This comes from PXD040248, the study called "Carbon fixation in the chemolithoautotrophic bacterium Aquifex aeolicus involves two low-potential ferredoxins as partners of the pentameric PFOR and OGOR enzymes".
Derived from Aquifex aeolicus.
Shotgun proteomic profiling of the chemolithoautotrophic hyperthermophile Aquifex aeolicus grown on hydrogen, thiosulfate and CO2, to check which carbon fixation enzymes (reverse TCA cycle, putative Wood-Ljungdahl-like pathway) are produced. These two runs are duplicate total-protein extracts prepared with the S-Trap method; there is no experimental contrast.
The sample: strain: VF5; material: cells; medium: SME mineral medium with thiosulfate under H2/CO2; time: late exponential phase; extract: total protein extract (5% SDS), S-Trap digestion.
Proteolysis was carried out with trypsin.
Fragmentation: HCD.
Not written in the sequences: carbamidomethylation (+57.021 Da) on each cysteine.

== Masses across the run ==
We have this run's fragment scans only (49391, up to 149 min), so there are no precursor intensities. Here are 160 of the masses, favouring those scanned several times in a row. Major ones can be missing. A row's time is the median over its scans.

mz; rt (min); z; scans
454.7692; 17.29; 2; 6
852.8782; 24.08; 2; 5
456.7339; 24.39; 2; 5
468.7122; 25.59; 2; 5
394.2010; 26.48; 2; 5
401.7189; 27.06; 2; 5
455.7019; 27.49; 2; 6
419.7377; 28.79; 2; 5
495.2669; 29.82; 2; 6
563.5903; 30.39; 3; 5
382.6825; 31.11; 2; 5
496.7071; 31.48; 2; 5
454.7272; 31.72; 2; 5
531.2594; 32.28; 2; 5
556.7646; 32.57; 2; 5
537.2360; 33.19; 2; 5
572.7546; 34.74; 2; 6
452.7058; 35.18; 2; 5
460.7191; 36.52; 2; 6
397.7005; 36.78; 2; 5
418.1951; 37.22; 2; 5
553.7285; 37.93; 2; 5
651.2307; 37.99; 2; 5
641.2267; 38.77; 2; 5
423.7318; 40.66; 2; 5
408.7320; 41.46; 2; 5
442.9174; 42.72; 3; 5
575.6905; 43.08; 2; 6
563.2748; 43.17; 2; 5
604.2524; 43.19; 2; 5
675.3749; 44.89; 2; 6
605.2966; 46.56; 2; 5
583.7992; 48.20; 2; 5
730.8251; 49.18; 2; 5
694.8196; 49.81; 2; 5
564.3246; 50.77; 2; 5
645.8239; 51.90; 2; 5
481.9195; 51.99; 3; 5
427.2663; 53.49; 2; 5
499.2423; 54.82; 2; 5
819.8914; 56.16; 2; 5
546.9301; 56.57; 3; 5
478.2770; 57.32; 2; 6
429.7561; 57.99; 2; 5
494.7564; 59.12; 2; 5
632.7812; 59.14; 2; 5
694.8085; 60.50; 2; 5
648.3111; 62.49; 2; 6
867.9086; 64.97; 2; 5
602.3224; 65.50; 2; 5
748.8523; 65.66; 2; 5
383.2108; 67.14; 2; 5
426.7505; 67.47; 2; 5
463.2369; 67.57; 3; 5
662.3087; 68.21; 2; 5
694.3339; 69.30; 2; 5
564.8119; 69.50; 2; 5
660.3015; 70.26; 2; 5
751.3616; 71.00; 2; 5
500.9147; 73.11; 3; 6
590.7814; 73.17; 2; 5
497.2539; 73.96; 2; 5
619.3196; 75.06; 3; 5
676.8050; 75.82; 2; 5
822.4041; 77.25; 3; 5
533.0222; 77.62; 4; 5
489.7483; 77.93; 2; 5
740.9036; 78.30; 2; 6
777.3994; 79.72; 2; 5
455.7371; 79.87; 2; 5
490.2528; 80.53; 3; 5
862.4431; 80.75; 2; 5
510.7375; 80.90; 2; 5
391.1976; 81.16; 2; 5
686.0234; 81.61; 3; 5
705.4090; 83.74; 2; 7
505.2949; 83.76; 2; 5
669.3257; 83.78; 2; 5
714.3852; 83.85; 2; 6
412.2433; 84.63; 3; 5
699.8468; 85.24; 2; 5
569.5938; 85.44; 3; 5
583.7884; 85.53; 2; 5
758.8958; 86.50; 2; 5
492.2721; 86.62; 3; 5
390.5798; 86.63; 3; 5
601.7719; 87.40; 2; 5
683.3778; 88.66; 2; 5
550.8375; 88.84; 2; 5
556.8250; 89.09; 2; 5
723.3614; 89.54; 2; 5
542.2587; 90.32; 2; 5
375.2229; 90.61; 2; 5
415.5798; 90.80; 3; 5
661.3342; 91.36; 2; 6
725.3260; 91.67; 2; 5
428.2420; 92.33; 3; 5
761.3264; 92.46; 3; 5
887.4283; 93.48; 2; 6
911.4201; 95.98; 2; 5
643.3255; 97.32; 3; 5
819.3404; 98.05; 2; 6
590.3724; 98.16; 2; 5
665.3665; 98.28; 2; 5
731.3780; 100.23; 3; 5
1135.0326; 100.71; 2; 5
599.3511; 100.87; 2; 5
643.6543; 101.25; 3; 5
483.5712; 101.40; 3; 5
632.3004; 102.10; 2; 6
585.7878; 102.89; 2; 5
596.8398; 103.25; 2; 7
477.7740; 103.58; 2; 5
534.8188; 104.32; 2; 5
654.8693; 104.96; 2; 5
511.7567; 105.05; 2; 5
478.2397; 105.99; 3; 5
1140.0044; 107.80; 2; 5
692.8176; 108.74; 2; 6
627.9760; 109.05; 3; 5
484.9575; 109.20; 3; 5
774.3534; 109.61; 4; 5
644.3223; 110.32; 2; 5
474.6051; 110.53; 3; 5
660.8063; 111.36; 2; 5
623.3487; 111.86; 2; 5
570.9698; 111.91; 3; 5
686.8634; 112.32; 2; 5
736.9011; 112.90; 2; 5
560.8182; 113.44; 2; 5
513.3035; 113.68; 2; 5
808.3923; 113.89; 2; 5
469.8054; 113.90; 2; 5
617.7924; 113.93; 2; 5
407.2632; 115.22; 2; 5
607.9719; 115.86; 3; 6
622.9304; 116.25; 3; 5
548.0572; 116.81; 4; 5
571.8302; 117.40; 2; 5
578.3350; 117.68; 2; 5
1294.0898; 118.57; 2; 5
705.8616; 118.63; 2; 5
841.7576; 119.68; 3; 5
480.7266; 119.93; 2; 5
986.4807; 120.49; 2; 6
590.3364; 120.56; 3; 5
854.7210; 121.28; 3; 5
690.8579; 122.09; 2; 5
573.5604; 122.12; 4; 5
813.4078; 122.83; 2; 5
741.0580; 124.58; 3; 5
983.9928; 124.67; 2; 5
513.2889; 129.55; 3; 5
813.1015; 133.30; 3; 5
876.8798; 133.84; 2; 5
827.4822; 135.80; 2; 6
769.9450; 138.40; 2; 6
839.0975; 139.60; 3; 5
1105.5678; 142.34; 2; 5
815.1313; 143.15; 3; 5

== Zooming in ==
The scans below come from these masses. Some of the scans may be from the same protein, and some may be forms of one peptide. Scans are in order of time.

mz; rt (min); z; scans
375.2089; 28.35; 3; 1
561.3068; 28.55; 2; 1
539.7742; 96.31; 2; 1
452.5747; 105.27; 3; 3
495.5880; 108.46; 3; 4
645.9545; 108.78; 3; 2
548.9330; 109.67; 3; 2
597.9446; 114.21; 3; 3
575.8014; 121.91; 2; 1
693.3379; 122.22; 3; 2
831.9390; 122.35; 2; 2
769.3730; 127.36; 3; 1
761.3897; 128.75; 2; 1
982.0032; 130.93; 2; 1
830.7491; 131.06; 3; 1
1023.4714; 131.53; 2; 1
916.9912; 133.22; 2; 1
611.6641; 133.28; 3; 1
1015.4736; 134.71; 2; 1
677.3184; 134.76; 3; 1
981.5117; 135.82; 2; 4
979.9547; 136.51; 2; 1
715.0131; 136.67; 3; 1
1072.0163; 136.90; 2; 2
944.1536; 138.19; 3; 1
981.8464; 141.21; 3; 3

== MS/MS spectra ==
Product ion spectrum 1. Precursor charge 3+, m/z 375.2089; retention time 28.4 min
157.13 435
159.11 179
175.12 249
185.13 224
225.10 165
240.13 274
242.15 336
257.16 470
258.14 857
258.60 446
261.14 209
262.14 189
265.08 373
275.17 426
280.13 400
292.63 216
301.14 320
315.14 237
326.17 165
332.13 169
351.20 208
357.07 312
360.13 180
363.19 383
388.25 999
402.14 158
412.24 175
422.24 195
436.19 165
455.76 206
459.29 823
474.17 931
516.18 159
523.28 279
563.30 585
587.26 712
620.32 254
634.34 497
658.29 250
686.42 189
Top candidate: NPSHNLAIQK picked at isotope +2 [confident, 99%]
Fragment assignments:
  257.16 y2-H2O
  258.14 y2-NH3
  275.17 y2
  388.25 y3
  412.24 y7²⁺
  436.19 b4
  455.76 y8²⁺
  459.29 y4
  620.32 internal-PSHNLA
  686.42 y6

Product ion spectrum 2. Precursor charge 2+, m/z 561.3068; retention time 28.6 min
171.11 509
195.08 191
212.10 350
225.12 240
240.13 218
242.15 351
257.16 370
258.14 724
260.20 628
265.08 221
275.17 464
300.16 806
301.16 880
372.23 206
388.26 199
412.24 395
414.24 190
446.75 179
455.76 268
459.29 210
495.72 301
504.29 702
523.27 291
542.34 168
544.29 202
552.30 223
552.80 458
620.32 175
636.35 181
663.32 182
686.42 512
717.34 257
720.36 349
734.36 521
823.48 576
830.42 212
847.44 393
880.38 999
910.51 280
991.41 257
Top candidate: NPSHNLAIQK [confident, 99%]
Fragment assignments:
  195.08 b2-NH3
  212.10 b2
  242.15 internal-IQ
  257.16 y2-H2O
  258.14 y2-NH3
  275.17 y2
  388.26 y3
  412.24 y7²⁺
  446.75 y8-H2O²⁺
  455.76 y8²⁺
  459.29 y4
  504.29 y9²⁺
  552.30 prec-H2O²⁺
  552.80 prec-NH3²⁺
  663.32 b6
  686.42 y6
  717.34 b7-NH3
  734.36 b7
  823.48 y7
  830.42 b8-NH3
  847.44 b8
  910.51 y8

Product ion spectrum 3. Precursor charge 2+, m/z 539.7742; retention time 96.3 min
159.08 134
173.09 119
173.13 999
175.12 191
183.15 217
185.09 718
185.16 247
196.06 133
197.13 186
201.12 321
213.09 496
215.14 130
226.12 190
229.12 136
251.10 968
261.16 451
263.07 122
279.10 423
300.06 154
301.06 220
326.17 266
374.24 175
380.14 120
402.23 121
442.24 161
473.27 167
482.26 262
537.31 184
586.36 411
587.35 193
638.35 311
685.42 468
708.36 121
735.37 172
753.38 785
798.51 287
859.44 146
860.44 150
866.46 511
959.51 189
Top candidate: DPLDTYLNK [confident, 99%]
Fragment assignments:
  185.09 a2
  213.09 b2
  261.16 y2
  326.17 b3
  374.24 y3
  380.14 internal-DTY
  482.26 y8²⁺
  537.31 y4
  638.35 y5
  735.37 y6-H2O
  753.38 y6
  866.46 y7

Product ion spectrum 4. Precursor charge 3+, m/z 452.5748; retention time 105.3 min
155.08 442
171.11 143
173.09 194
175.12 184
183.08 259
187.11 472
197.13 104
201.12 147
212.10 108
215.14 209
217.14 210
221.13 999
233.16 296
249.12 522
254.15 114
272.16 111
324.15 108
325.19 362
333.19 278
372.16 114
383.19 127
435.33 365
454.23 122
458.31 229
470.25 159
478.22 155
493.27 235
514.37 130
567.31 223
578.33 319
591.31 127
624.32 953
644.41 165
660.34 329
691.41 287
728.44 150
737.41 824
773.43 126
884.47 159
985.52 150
Top candidate: EAGITFIGPHWK [confident, 99%]
Fragment assignments:
  173.09 a2
  183.08 b2-H2O
  254.15 internal-GIT-H2O
  272.16 internal-GIT
  333.19 y2
  454.23 b5-H2O
  470.25 y3
  478.22 internal-GPHW
  493.27 y8²⁺
  567.31 y4
  624.32 y5
  737.41 y6
  884.47 y7
  985.52 y8

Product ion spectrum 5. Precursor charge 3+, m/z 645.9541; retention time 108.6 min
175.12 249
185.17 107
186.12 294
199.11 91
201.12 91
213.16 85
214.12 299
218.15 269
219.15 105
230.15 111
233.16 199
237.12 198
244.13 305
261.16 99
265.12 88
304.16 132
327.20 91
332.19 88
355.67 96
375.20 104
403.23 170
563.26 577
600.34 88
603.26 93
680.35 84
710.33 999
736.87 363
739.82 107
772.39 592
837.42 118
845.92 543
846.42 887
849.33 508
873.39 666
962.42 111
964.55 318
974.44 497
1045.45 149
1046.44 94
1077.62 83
Top candidate: TKEEDMDITYFCVER [confident, 99%]
Fragment assignments:
  175.12 y1
  230.15 b2
  237.12 internal-TY-CO
  265.12 internal-TY
  304.16 y2
  355.67 y5²⁺
  403.23 y3
  563.26 y4
  603.26 b5
  710.33 y5
  849.33 b7
  873.39 y6
  962.42 b8
  974.44 y7
  1045.45 b9-H2O
  1046.44 b9-NH3

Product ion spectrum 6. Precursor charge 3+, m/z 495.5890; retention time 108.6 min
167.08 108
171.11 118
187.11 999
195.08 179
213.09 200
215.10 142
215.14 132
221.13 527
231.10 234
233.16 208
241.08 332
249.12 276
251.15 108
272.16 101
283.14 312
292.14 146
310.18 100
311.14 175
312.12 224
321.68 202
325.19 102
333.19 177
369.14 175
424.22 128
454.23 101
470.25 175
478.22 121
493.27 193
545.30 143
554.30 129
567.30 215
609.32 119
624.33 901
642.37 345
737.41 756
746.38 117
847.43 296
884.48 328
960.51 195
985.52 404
Compared with scan 4, the neutral mass is about 129.04 Da heavier. Recurring here: that scan's y2, y3, y4, y5, y6, y7, y8 and y8²⁺.
Top candidate: EEAGITFIGPHWK [confident, 99%]
Fragment assignments:
  171.11 internal-GI
  215.14 internal-IT
  221.13 internal-TF-CO
  231.10 a2
  241.08 b2-H2O
  249.12 internal-TF
  272.16 internal-GIT
  292.14 internal-GPH
  312.12 b3-H2O
  333.19 y2
  369.14 b4-H2O
  470.25 y3
  478.22 internal-GPHW
  493.27 y8²⁺
  567.30 y4
  624.33 y5
  737.41 y6
  884.48 y7
  985.52 y8

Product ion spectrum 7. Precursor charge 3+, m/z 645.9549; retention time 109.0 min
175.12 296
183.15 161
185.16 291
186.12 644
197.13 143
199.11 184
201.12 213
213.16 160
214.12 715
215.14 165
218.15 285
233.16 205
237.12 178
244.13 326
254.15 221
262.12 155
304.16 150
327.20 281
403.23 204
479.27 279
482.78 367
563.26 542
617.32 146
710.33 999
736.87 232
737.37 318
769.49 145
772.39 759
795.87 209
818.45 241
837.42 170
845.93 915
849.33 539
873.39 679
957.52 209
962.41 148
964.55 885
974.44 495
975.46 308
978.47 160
Same precursor as scan 5 and at about the same time. Shared peaks include that scan's b8, y1, y2, y3, y4, y5, y6 and y7.
Top candidate: TKEEDMDITYFCVER [confident, 99%]
Fragment assignments:
  175.12 y1
  304.16 y2
  403.23 y3
  563.26 y4
  710.33 y5
  849.33 b7
  873.39 y6
  962.41 b8
  974.44 y7

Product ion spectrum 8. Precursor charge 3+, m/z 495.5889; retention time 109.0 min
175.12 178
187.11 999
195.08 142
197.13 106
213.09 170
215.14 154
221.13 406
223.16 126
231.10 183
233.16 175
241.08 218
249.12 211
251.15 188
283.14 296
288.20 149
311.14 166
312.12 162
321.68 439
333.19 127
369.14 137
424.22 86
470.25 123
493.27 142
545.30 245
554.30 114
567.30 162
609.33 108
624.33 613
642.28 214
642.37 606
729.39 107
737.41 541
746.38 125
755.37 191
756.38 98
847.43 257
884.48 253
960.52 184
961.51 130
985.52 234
Same precursor as scan 6 and at about the same time. The peaks in common include scan 6's y2, y3, y4, y5, y6, y7, y8 and y8²⁺.
Top candidate: EEAGITFIGPHWK [confident, 99%]
Fragment assignments:
  231.10 a2
  241.08 b2-H2O
  312.12 b3-H2O
  333.19 y2
  369.14 b4-H2O
  470.25 y3
  493.27 y8²⁺
  567.30 y4
  624.33 y5
  737.41 y6
  884.48 y7
  985.52 y8

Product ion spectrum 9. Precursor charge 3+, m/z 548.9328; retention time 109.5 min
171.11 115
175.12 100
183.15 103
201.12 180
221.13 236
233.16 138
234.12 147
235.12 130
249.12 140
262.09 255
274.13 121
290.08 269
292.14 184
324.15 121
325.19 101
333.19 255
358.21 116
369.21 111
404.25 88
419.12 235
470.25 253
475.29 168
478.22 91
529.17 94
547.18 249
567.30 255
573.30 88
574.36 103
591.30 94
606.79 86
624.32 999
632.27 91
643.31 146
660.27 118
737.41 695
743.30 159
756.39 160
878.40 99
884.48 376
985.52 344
Compared with scan 6, the neutral mass is about 160.03 Da heavier. Shared peaks include that scan's y2, y3, y4, y5, y6, y7 and y8.
Top candidate: CEEAGITFIGPHWK [confident, 99%]
Fragment assignments:
  171.11 internal-GI
  221.13 internal-TF-CO
  235.12 internal-PH
  249.12 internal-TF
  262.09 a2
  290.08 b2
  292.14 internal-GPH
  324.15 internal-HW
  333.19 y2
  369.21 y6²⁺
  419.12 b3
  470.25 y3
  475.29 internal-ITFI
  478.22 internal-GPHW
  529.17 b5-H2O
  547.18 b5
  567.30 y4
  624.32 y5
  632.27 a6
  660.27 b6
  737.41 y6
  743.30 b7-H2O
  884.48 y7
  985.52 y8

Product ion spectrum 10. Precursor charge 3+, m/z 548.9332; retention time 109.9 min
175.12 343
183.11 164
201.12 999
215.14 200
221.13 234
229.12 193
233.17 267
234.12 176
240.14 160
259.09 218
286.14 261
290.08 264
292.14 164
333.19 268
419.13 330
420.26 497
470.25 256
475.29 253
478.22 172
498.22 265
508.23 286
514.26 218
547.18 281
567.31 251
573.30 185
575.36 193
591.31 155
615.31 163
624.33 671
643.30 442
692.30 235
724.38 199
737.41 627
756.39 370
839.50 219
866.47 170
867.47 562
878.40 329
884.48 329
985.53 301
The same precursor as scan 9 and at about the same time. Recurring here: scan 9's b5, y2, y3, y4, y5, y6, y7 and y8.
Top candidate: CEEAGITFIGPHWK [confident, 99%]
Fragment assignments:
  290.08 b2
  292.14 internal-GPH
  333.19 y2
  419.13 b3
  470.25 y3
  475.29 internal-ITFI
  478.22 internal-GPHW
  547.18 b5
  567.31 y4
  624.33 y5
  737.41 y6
  884.48 y7
  985.53 y8

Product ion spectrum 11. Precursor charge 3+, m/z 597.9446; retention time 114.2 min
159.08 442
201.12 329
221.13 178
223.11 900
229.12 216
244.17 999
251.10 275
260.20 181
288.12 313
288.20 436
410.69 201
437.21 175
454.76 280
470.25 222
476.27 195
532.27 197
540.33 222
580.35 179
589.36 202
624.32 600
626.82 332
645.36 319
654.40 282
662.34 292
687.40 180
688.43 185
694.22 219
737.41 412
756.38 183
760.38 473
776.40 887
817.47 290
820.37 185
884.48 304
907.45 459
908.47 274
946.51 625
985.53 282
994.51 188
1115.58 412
Relative to scan 10, this peptide measures about 147.03 Da heavier. Shared peaks include scan 10's y3, y5, y6, y7 and y8. Moved by the same mass: scan 10's b5 to 694.22 (b6 here).
Top candidate: M[Oxidation]CEEAGITFIGPHWK [fairly confident, 90%]
Fragment assignments:
  470.25 y3
  624.32 y5
  694.22 b6
  737.41 y6
  884.48 y7
  985.53 y8

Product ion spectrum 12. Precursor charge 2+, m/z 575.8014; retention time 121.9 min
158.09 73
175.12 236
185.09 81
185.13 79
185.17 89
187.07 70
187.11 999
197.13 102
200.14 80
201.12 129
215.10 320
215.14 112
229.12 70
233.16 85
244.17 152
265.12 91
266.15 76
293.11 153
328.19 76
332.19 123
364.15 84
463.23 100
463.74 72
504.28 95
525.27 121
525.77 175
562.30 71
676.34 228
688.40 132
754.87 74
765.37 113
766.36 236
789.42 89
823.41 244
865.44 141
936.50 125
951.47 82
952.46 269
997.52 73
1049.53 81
Top candidate: DVLFNVMNAK [confident, 99%]
Fragment assignments:
  187.11 a2
  200.14 y2-H2O
  201.12 y2-NH3
  215.10 b2
  328.19 b3
  332.19 y3
  463.23 y4
  562.30 y5
  676.34 y6
  823.41 y7
  936.50 y8

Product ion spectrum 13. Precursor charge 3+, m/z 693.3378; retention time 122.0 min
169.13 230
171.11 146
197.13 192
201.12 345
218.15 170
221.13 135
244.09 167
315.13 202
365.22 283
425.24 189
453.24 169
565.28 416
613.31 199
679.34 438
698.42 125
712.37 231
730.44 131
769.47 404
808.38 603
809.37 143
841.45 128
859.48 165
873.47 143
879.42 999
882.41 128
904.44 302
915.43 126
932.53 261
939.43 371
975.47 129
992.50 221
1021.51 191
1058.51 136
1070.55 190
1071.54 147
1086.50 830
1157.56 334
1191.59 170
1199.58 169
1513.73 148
Top candidate: GADAIHPGYGFLAENAEFAK [confident, 99%]
Fragment assignments:
  201.12 y2-NH3
  218.15 y2
  244.09 b3
  315.13 b4
  365.22 y3
  565.28 b6
  679.34 y6
  808.38 y7
  879.42 y8
  882.41 b9
  939.43 b10
  975.47 y18²⁺
  992.50 y9
  1058.51 a11
  1086.50 b11
  1199.58 b12

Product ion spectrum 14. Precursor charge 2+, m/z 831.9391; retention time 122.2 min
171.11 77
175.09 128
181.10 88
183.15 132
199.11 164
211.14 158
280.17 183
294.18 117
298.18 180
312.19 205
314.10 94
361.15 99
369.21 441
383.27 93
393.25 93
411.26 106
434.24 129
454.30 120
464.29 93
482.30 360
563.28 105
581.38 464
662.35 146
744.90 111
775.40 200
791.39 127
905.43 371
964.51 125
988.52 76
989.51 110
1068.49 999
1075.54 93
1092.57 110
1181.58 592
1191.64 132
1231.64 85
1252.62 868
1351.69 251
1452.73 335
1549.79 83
Top candidate: IPTVAIYNEVESTAR [confident, 99%]
Fragment assignments:
  171.11 internal-VA
  181.10 internal-PT-H2O
  183.15 a2
  199.11 internal-PT
  211.14 b2
  280.17 internal-PTV-H2O
  294.18 b3-H2O
  298.18 internal-PTV
  312.19 b3
  369.21 internal-PTVA
  383.27 a4
  393.25 b4-H2O
  411.26 b4
  434.24 y4
  454.30 a5
  464.29 b5-H2O
  482.30 b5
  563.28 y5
  662.35 y6
  775.40 y14²⁺
  791.39 y7
  905.43 y8
  1068.49 y9
  1181.58 y10
  1252.62 y11
  1351.69 y12
  1452.73 y13
  1549.79 y14

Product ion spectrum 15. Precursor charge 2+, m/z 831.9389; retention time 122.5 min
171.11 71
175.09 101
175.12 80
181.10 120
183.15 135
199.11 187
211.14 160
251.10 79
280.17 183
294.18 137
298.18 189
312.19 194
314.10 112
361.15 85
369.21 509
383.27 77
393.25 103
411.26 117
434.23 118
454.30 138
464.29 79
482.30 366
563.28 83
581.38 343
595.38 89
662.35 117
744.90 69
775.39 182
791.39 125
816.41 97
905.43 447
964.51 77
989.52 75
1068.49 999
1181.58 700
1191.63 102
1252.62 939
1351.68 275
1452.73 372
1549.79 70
The same precursor as scan 14 and at about the same time. The peaks in common include that scan's y8, y9, y10, y11, y12, y13, y14 and y14²⁺.
Top candidate: IPTVAIYNEVESTAR [confident, 99%]
Fragment assignments:
  171.11 internal-VA
  175.12 y1
  181.10 internal-PT-H2O
  183.15 a2
  199.11 internal-PT
  211.14 b2
  280.17 internal-PTV-H2O
  294.18 b3-H2O
  298.18 internal-PTV
  312.19 b3
  369.21 internal-PTVA
  383.27 a4
  393.25 b4-H2O
  411.26 b4
  434.23 y4
  454.30 a5
  464.29 b5-H2O
  482.30 b5
  563.28 y5
  595.38 b6
  662.35 y6
  775.39 y14²⁺
  791.39 y7
  905.43 y8
  1068.49 y9
  1181.58 y10
  1252.62 y11
  1351.68 y12
  1452.73 y13
  1549.79 y14

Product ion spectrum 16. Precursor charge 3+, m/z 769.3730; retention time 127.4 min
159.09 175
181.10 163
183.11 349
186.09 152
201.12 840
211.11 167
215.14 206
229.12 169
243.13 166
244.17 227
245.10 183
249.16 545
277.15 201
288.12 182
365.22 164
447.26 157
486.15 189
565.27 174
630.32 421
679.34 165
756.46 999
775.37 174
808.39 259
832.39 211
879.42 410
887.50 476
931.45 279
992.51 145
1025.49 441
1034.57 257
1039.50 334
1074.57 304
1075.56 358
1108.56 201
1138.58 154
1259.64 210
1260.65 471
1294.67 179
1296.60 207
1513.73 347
Compared with scan 13, the neutral mass is about 228.11 Da heavier. Shared peaks include scan 13's y3, y6, y7, y8 and y9.
Top candidate: EVGADAIHPGYGFLAENAEFAK [fairly confident, 90%]
Fragment assignments:
  183.11 y3²⁺
  201.12 a2
  211.11 b2-H2O
  229.12 b2
  365.22 y3
  679.34 y6
  775.37 b8-H2O
  808.39 y7
  879.42 y8
  992.51 y9
  1039.50 y20²⁺
  1296.60 b13-H2O
  1513.73 y14

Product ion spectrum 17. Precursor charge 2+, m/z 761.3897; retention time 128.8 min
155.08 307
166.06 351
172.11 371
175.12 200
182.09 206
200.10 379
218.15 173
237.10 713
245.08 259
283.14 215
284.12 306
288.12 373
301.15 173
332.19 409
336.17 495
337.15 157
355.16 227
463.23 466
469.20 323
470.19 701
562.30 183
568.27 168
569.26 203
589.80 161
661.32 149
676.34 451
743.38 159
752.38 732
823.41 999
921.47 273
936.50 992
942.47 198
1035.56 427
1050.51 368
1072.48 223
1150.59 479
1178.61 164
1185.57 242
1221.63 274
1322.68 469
Relative to scan 12, this peptide measures about 371.18 Da heavier. Recurring here: scan 12's y3, y4, y5, y6, y7 and y8.
Top candidate: QATADVLFNVMNAK [confident, 99%]
Fragment assignments:
  172.11 a2
  182.09 b2-H2O
  200.10 b2
  218.15 y2
  283.14 b3-H2O
  284.12 b3-NH3
  288.12 internal-TAD
  301.15 b3
  332.19 y3
  355.16 b4-NH3
  463.23 y4
  469.20 b5-H2O
  470.19 b5-NH3
  562.30 y5
  568.27 b6-H2O
  569.26 b6-NH3
  676.34 y6
  752.38 prec-H2O²⁺
  823.41 y7
  936.50 y8
  942.47 b9-H2O
  1035.56 y9
  1150.59 y10
  1221.63 y11
  1322.68 y12

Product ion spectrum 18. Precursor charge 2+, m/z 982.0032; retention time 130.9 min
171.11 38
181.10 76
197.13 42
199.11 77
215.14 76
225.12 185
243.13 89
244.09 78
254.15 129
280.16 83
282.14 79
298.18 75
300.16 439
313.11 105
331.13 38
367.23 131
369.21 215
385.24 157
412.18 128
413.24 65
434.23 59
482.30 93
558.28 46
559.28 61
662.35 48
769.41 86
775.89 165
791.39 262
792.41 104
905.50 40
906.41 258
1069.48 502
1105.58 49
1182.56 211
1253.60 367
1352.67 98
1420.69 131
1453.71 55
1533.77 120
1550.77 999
Relative to scan 14, this peptide measures about 300.13 Da heavier. The peaks in common include scan 14's y4, y6 and y7.
Top candidate: ELGIPTVAIYN[Deamidated]EVESTAR [confident, 99%]
Fragment assignments:
  171.11 internal-LG
  181.10 internal-PT-H2O
  199.11 internal-PT
  215.14 a2
  225.12 b2-H2O
  243.13 b2
  280.16 internal-PTV-H2O
  282.14 b3-H2O
  298.18 internal-PTV
  300.16 b3
  369.21 internal-GIPT
  385.24 a4
  413.24 b4
  434.23 y4
  482.30 internal-PTVAI
  662.35 y6
  775.89 y14²⁺
  791.39 y7
  906.41 y8
  1069.48 y9
  1182.56 y10
  1253.60 y11
  1352.67 y12
  1453.71 y13
  1550.77 y14

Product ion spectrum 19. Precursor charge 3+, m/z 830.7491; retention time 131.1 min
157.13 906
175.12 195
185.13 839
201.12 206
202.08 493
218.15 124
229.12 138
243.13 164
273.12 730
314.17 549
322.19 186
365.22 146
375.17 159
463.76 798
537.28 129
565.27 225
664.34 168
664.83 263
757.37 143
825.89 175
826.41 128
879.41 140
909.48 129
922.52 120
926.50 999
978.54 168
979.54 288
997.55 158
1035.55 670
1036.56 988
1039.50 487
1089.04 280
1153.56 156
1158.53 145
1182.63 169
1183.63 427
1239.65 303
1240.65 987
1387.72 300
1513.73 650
Against scan 16, this peptide measures about 184.13 Da heavier. The peaks in common include scan 16's y3, y8, y14 and y20²⁺.
Top candidate: ALEVGADAIHPGYGFLAENAEFAK [fairly confident, 90%]
Fragment assignments:
  157.13 a2
  185.13 b2
  201.12 y2-NH3
  218.15 y2
  314.17 b3
  322.19 internal-AIH
  365.22 y3
  375.17 internal-PGYG
  757.37 y14²⁺
  825.89 y15²⁺
  879.41 y8
  1039.50 y20²⁺
  1089.04 y21²⁺
  1153.56 y22²⁺
  1513.73 y14

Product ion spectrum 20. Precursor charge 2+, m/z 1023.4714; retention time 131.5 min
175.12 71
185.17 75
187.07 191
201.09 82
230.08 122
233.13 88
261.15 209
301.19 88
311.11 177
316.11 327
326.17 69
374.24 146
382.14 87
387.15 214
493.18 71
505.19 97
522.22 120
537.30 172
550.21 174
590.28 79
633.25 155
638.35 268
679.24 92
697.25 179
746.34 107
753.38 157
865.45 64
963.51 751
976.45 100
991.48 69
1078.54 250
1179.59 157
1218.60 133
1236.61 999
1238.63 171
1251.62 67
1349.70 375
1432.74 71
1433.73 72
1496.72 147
Against scan 3, the neutral mass is about 967.39 Da heavier. Shared peaks include scan 3's y2, y3, y4, y5 and y6.
Top candidate: ADEAYM[Oxidation]IGTDPLDTYLNK [confident, 99%]
Fragment assignments:
  187.07 b2
  201.09 internal-EA
  261.15 y2
  311.11 internal-YM[Oxidation]
  316.11 b3
  326.17 internal-DPL
  374.24 y3
  382.14 internal-AYM[Oxidation]
  387.15 b4
  522.22 a5
  537.30 y4
  550.21 b5
  590.28 internal-PLDTY
  633.25 b6-CH4SO
  638.35 y5
  679.24 b6-H2O
  697.25 b6
  746.34 b7-CH4SO
  753.38 y6
  963.51 y8
  1078.54 y9
  1179.59 y10
  1218.60 y11-H2O
  1236.61 y11
  1349.70 y12
  1496.72 y13

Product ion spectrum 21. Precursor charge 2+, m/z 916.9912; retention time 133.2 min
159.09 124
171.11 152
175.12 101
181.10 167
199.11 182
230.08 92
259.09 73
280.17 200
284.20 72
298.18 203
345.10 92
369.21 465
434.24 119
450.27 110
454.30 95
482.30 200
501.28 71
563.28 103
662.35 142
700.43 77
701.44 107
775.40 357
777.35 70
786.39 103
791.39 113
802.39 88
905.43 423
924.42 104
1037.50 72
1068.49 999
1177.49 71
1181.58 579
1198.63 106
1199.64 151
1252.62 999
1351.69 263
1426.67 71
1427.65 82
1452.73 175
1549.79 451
Relative to scan 14, this peptide measures about 170.10 Da heavier. Shared peaks include scan 14's y8, y9, y10, y11, y12, y13, y14 and y14²⁺. Moved by the same mass: scan 14's b3 to 482.30 (b5 here).
Top candidate: LGIPTVAIYNEVESTAR [confident, 99%]
Fragment assignments:
  171.11 b2
  175.12 y1
  181.10 internal-PT-H2O
  199.11 internal-PT
  280.17 internal-PTV-H2O
  284.20 b3
  298.18 internal-PTV
  369.21 internal-GIPT
  434.24 y4
  454.30 a5
  482.30 b5
  563.28 y5
  662.35 y6
  775.40 y14²⁺
  791.39 y7
  905.43 y8
  1068.49 y9
  1181.58 y10
  1252.62 y11
  1351.69 y12
  1452.73 y13
  1549.79 y14

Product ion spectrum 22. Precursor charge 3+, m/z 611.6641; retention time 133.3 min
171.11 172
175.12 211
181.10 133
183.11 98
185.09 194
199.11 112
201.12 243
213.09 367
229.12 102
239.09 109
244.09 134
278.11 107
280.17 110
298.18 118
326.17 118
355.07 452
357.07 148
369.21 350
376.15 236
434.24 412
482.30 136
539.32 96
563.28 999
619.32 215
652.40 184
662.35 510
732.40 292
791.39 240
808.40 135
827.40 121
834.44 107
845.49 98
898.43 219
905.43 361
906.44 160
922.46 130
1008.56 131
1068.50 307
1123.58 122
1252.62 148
The same neutral mass as scan 21, at another charge and at about the same time. The peaks in common include scan 21's y1, y4, y5, y6, y7, y8, y9 and y11.
Top candidate: LGIPTVAIYNEVESTAR [confident, 99%]
Fragment assignments:
  171.11 b2
  175.12 y1
  181.10 internal-PT-H2O
  183.11 internal-TV-H2O
  199.11 internal-PT
  201.12 internal-TV
  229.12 internal-EV
  244.09 internal-NE
  278.11 internal-YN
  280.17 internal-PTV-H2O
  298.18 internal-PTV
  369.21 internal-GIPT
  434.24 y4
  482.30 b5
  563.28 y5
  652.40 b7
  662.35 y6
  791.39 y7
  905.43 y8
  1068.50 y9
  1252.62 y11

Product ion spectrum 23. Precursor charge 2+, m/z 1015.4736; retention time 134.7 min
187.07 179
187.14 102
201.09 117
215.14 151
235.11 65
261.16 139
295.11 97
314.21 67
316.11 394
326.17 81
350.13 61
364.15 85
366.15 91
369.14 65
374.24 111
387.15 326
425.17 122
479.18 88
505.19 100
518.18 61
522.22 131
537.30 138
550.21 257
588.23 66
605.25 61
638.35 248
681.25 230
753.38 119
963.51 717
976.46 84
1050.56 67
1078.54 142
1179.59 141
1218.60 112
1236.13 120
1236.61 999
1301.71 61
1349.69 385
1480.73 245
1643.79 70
Against scan 20, this peptide measures about 16.00 Da lighter. Shared peaks include scan 20's y4, y5, y6, y8, y9, y10, y11 and y12. Shifted by that mass: that scan's b6 to 681.25, y13 to 1480.73.
Top candidate: ADEAYMIGTDPLDTYLNK [confident, 99%]
Fragment assignments:
  187.07 b2
  201.09 internal-EA
  235.11 internal-AY
  261.16 y2
  295.11 internal-YM
  316.11 b3
  326.17 internal-DPL
  364.15 internal-EAY
  366.15 internal-AYM
  369.14 b4-H2O
  374.24 y3
  387.15 b4
  479.18 internal-DEAY
  522.22 a5
  537.30 y4
  550.21 b5
  638.35 y5
  681.25 b6
  753.38 y6
  963.51 y8
  1078.54 y9
  1179.59 y10
  1218.60 y11-H2O
  1236.61 y11
  1349.69 y12
  1480.73 y13
  1643.79 y14

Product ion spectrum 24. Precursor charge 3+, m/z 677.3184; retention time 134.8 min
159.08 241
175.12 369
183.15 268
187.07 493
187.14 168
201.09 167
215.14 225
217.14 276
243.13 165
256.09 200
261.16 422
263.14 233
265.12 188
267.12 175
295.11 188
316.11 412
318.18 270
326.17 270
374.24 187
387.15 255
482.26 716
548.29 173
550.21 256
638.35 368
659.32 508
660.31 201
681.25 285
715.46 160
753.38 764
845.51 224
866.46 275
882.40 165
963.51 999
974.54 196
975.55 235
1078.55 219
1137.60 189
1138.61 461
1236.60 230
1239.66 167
The same neutral mass as scan 23, in a different charge state and at about the same time. The peaks in common include that scan's b6, y2, y3, y5, y6, y8, y9 and y11.
Top candidate: ADEAYMIGTDPLDTYLNK [confident, 99%]
Fragment assignments:
  159.08 a2
  187.07 b2
  201.09 internal-EA
  261.16 y2
  265.12 internal-TY
  267.12 internal-YM-CO
  295.11 internal-YM
  316.11 b3
  326.17 internal-DPL
  374.24 y3
  387.15 b4
  482.26 y8²⁺
  550.21 b5
  638.35 y5
  681.25 b6
  753.38 y6
  866.46 y7
  963.51 y8
  1078.55 y9
  1236.60 y11

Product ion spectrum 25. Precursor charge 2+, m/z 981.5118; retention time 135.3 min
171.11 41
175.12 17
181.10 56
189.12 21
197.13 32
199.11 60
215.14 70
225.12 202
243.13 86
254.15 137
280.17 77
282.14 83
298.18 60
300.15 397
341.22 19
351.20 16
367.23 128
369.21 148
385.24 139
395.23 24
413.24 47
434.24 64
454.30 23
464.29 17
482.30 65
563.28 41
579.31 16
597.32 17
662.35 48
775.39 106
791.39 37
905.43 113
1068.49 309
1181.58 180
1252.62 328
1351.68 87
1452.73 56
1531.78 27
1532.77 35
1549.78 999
Compared with scan 18, the neutral mass is about 0.98 Da lighter. Shared peaks include that scan's b2, b3, b4, y4, y6 and y7. Moved by the same mass: that scan's y8 to 905.43, y9 to 1068.49, y10 to 1181.58, y11 to 1252.62, y12 to 1351.68.
Top candidate: ELGIPTVAIYNEVESTAR [confident, 99%]
Fragment assignments:
  171.11 internal-LG
  175.12 y1
  181.10 internal-PT-H2O
  199.11 internal-PT
  215.14 a2
  225.12 b2-H2O
  243.13 b2
  280.17 internal-PTV-H2O
  282.14 b3-H2O
  298.18 internal-PTV
  300.15 b3
  369.21 internal-GIPT
  385.24 a4
  395.23 b4-H2O
  413.24 b4
  434.24 y4
  482.30 internal-PTVAI
  563.28 y5
  662.35 y6
  775.39 y14²⁺
  791.39 y7
  905.43 y8
  1068.49 y9
  1181.58 y10
  1252.62 y11
  1351.68 y12
  1452.73 y13
  1531.78 y14-H2O
  1532.77 y14-H2O M+1
  1549.78 y14

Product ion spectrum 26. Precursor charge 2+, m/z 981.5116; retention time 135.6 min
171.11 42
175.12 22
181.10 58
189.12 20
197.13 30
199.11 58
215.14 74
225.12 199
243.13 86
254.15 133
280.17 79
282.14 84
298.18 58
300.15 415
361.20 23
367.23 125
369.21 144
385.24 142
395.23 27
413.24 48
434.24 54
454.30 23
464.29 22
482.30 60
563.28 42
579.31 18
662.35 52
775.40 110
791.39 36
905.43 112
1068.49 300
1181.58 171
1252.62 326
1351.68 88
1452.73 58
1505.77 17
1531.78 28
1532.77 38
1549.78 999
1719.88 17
The same precursor as scan 25 and at about the same time. The peaks in common include scan 25's y8, y9, y10, y11, y12, y13, y14 and y14²⁺.
Top candidate: ELGIPTVAIYNEVESTAR [confident, 99%]
Fragment assignments:
  171.11 internal-LG
  175.12 y1
  181.10 internal-PT-H2O
  199.11 internal-PT
  215.14 a2
  225.12 b2-H2O
  243.13 b2
  280.17 internal-PTV-H2O
  282.14 b3-H2O
  298.18 internal-PTV
  300.15 b3
  369.21 internal-GIPT
  385.24 a4
  395.23 b4-H2O
  413.24 b4
  434.24 y4
  482.30 internal-PTVAI
  563.28 y5
  662.35 y6
  775.40 y14²⁺
  791.39 y7
  905.43 y8
  1068.49 y9
  1181.58 y10
  1252.62 y11
  1351.68 y12
  1452.73 y13
  1531.78 y14-H2O
  1532.77 y14-NH3
  1549.78 y14
  1719.88 y16

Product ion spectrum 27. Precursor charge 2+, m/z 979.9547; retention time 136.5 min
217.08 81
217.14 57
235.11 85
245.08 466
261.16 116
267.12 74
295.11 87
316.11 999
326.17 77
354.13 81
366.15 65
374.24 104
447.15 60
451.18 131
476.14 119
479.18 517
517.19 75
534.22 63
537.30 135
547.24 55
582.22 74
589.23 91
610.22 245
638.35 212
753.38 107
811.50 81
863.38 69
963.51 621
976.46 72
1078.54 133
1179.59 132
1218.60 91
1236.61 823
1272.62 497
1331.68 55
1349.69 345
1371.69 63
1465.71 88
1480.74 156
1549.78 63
Compared with scan 23, the neutral mass is about 71.04 Da lighter. Shared peaks include scan 23's y5, y6, y8, y9, y10, y11, y12 and y13. Moved by the same mass: scan 23's b3 to 245.08 (b2 here), b4 to 316.11 (b3 here), b5 to 479.18 (b4 here), b6 to 610.22 (b5 here).
Top candidate: DEAYMIGTDPLDTYLNK [confident, 99%]
Fragment assignments:
  217.08 a2
  235.11 internal-AY
  245.08 b2
  261.16 y2
  267.12 internal-YM-CO
  295.11 internal-YM
  316.11 b3
  326.17 internal-DPL
  366.15 internal-AYM
  374.24 y3
  451.18 a4
  479.18 b4
  537.30 y4
  582.22 a5
  610.22 b5
  638.35 y5
  753.38 y6
  963.51 y8
  1078.54 y9
  1179.59 y10
  1218.60 y11-H2O
  1236.61 y11
  1331.68 y12-H2O
  1349.69 y12
  1480.74 y13

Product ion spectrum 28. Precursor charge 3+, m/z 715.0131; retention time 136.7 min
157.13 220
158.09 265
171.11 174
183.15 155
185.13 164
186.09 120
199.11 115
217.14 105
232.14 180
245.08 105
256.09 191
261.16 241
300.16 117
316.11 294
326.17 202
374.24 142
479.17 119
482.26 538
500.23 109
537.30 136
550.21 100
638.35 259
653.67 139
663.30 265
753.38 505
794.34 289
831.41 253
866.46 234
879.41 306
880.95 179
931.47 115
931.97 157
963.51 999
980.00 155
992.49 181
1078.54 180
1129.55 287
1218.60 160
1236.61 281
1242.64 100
Compared with scan 24, this peptide measures about 113.08 Da heavier. The peaks in common include that scan's y3, y5, y6, y7, y8, y8²⁺, y9 and y11. Moved by the same mass: scan 24's b2 to 300.16 (b3 here), b4 to 500.23 (b5 here), b5 to 663.30 (b6 here), b6 to 794.34 (b7 here).
Top candidate: LADEAYMIGTDPLDTYLNK [confident, 99%]
Fragment assignments:
  157.13 a2
  171.11 internal-IG
  185.13 b2
  245.08 internal-DE
  261.16 y2
  300.16 b3
  316.11 internal-ADE
  326.17 internal-DPL
  374.24 y3
  479.17 internal-DEAY
  482.26 y8²⁺
  500.23 b5
  537.30 y4
  638.35 y5
  663.30 b6
  753.38 y6
  794.34 b7
  866.46 y7
  963.51 y8
  1078.54 y9
  1218.60 y11-H2O
  1236.61 y11
Likely also present: NAPTVYNAAIHIAQFWDGR [z=3] - b2 186.09, y2 232.14, y7 879.41, y8 992.49, y9 1129.55, y10 1242.64

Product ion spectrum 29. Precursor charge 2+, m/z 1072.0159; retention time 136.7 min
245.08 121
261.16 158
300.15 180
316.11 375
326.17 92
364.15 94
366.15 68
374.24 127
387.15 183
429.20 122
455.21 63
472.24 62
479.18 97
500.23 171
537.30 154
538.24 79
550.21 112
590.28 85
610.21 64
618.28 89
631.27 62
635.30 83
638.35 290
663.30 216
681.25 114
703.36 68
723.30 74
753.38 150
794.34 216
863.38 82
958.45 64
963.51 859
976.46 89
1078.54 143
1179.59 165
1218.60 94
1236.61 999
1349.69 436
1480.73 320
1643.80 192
The same neutral mass as scan 28, in a different charge state and at about the same time. Shared peaks include that scan's y2, y3, y4, y5, y6, y8, y9 and y11.
Top candidate: LADEAYMIGTDPLDTYLNK [confident, 99%]
Fragment assignments:
  245.08 internal-DE
  261.16 y2
  300.15 b3
  316.11 internal-ADE
  326.17 internal-DPL
  364.15 internal-EAY
  366.15 internal-AYM
  374.24 y3
  387.15 internal-ADEA
  429.20 b4
  472.24 a5
  479.18 internal-DEAY
  500.23 b5
  537.30 y4
  635.30 a6
  638.35 y5
  663.30 b6
  703.36 internal-PLDTYL
  753.38 y6
  794.34 b7
  963.51 y8
  1078.54 y9
  1179.59 y10
  1218.60 y11-H2O
  1236.61 y11
  1349.69 y12
  1480.73 y13
  1643.80 y14

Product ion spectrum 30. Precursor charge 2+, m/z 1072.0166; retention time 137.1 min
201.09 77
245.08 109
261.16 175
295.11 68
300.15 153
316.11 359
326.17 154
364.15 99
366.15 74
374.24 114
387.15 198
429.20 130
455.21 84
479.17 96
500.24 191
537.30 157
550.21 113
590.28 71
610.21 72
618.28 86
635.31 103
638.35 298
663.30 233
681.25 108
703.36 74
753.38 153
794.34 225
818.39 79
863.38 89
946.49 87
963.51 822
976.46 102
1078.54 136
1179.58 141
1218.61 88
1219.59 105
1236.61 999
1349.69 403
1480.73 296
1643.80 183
Same neutral mass as scan 28, in a different charge state and at about the same time. The peaks in common include that scan's y2, y3, y4, y5, y6, y8, y9 and y11.
Top candidate: LADEAYMIGTDPLDTYLNK [confident, 99%]
Fragment assignments:
  201.09 internal-EA
  245.08 internal-DE
  261.16 y2
  295.11 internal-YM
  300.15 b3
  316.11 internal-ADE
  326.17 internal-DPL
  364.15 internal-EAY
  366.15 internal-AYM
  374.24 y3
  387.15 internal-ADEA
  429.20 b4
  479.17 internal-DEAY
  500.24 b5
  537.30 y4
  590.28 internal-PLDTY
  635.31 a6
  638.35 y5
  663.30 b6
  703.36 internal-PLDTYL
  753.38 y6
  794.34 b7
  946.49 y8-NH3
  963.51 y8
  1078.54 y9
  1179.58 y10
  1219.59 y11-NH3
  1236.61 y11
  1349.69 y12
  1480.73 y13
  1643.80 y14

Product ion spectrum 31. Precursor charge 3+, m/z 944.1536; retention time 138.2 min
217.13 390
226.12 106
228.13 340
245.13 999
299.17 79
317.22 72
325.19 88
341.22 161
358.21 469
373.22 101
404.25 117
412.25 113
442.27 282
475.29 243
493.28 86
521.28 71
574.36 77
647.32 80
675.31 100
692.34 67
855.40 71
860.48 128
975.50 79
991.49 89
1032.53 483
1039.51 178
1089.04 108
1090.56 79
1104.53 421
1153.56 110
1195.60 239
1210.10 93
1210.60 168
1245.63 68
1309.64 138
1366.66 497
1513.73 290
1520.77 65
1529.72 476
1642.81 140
Relative to scan 19, this peptide measures about 340.21 Da heavier. Shared peaks include scan 19's y14, y20²⁺, y21²⁺ and y22²⁺.
Top candidate: INLALEVGADAIHPGYGFLAENAEFAK [fairly confident, 90%]
Fragment assignments:
  228.13 b2
  341.22 b3
  412.25 b4
  1039.51 y20²⁺
  1089.04 y21²⁺
  1153.56 y22²⁺
  1210.10 y23²⁺
  1210.60 y23²⁺ M+1
  1245.63 y24²⁺
  1513.73 y14

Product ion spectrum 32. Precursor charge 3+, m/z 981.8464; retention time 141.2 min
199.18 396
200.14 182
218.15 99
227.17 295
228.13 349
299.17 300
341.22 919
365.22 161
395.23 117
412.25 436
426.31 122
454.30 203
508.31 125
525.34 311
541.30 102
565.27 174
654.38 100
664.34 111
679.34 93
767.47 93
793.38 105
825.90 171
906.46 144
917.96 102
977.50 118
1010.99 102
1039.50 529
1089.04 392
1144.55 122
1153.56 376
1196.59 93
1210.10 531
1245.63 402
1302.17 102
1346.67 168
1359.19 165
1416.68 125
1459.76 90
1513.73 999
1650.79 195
Compared with scan 31, the neutral mass is about 113.08 Da heavier. Shared peaks include that scan's y14, y20²⁺, y21²⁺, y22²⁺, y23²⁺ and y24²⁺. Moved by the same mass: that scan's b2 to 341.22 (b3 here), b3 to 454.30 (b4 here), b4 to 525.34 (b5 here).
Top candidate: IINLALEVGADAIHPGYGFLAENAEFAK [confident, 99%]
Fragment assignments:
  199.18 a2
  200.14 y2-H2O
  218.15 y2
  227.17 b2
  228.13 internal-IN
  299.17 internal-NLA
  341.22 b3
  365.22 y3
  412.25 internal-INLA
  426.31 a4
  454.30 b4
  508.31 b5-NH3
  525.34 b5
  679.34 y6
  767.47 b7
  825.90 y15²⁺
  917.96 y17²⁺
  1010.99 y19²⁺
  1039.50 y20²⁺
  1089.04 y21²⁺
  1144.55 y22-H2O²⁺
  1153.56 y22²⁺
  1196.59 y11
  1210.10 y23²⁺
  1245.63 y24²⁺
  1302.17 y25²⁺
  1359.19 y26²⁺
  1416.68 y13
  1513.73 y14
  1650.79 y15

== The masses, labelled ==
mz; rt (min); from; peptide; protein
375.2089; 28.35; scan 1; NPSHNLAIQK picked at isotope +2; aq_1277
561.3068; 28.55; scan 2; NPSHNLAIQK; aq_1277
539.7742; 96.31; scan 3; DPLDTYLNK; pycB
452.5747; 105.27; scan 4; EAGITFIGPHWK; pycB
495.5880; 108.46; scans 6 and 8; EEAGITFIGPHWK; pycB
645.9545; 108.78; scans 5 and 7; TKEEDMDITYFCVER; aq_1277
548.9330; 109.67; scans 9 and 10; CEEAGITFIGPHWK; pycB
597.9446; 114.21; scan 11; M[Oxidation]CEEAGITFIGPHWK; pycB
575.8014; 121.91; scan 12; DVLFNVMNAK; aq_1277
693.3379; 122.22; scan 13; GADAIHPGYGFLAENAEFAK; pycB
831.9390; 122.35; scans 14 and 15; IPTVAIYNEVESTAR; pycB
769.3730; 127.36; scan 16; EVGADAIHPGYGFLAENAEFAK; pycB
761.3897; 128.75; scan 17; QATADVLFNVMNAK; aq_1277
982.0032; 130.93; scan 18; ELGIPTVAIYN[Deamidated]EVESTAR; pycB
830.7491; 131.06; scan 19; ALEVGADAIHPGYGFLAENAEFAK; pycB
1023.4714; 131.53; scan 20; ADEAYM[Oxidation]IGTDPLDTYLNK; pycB
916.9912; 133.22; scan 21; LGIPTVAIYNEVESTAR; pycB
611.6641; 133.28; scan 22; LGIPTVAIYNEVESTAR; pycB
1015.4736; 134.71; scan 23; ADEAYMIGTDPLDTYLNK; pycB
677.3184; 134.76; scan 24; ADEAYMIGTDPLDTYLNK; pycB
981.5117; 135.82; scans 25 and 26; ELGIPTVAIYNEVESTAR; pycB
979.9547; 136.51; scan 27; DEAYMIGTDPLDTYLNK; pycB
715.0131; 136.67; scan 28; LADEAYMIGTDPLDTYLNK; pycB
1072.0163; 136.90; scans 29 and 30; LADEAYMIGTDPLDTYLNK; pycB
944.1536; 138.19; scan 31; INLALEVGADAIHPGYGFLAENAEFAK; pycB
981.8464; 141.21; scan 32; IINLALEVGADAIHPGYGFLAENAEFAK; pycB

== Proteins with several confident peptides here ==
- Scans 1, 2, 5, 7, 12 and 17: 4 peptides of Uncharacterized protein aq_1277 (aq_1277, O67313). These scans cover residues 40-49 and 107-135 of its 190 residues.
- Scans 3, 4, 6, 8, 9, 10, 11, 13, 14, 15, 16, 18, 19, 20, 21, 22, 23, 24, 25, 26, 27, 28, 29, 30, 31 and 32: 16 peptides of Pyruvate carboxylase n-terminal domain (pycB, O67483). These scans cover residues 23-40, 44-62 and 65-107 of its 472 residues.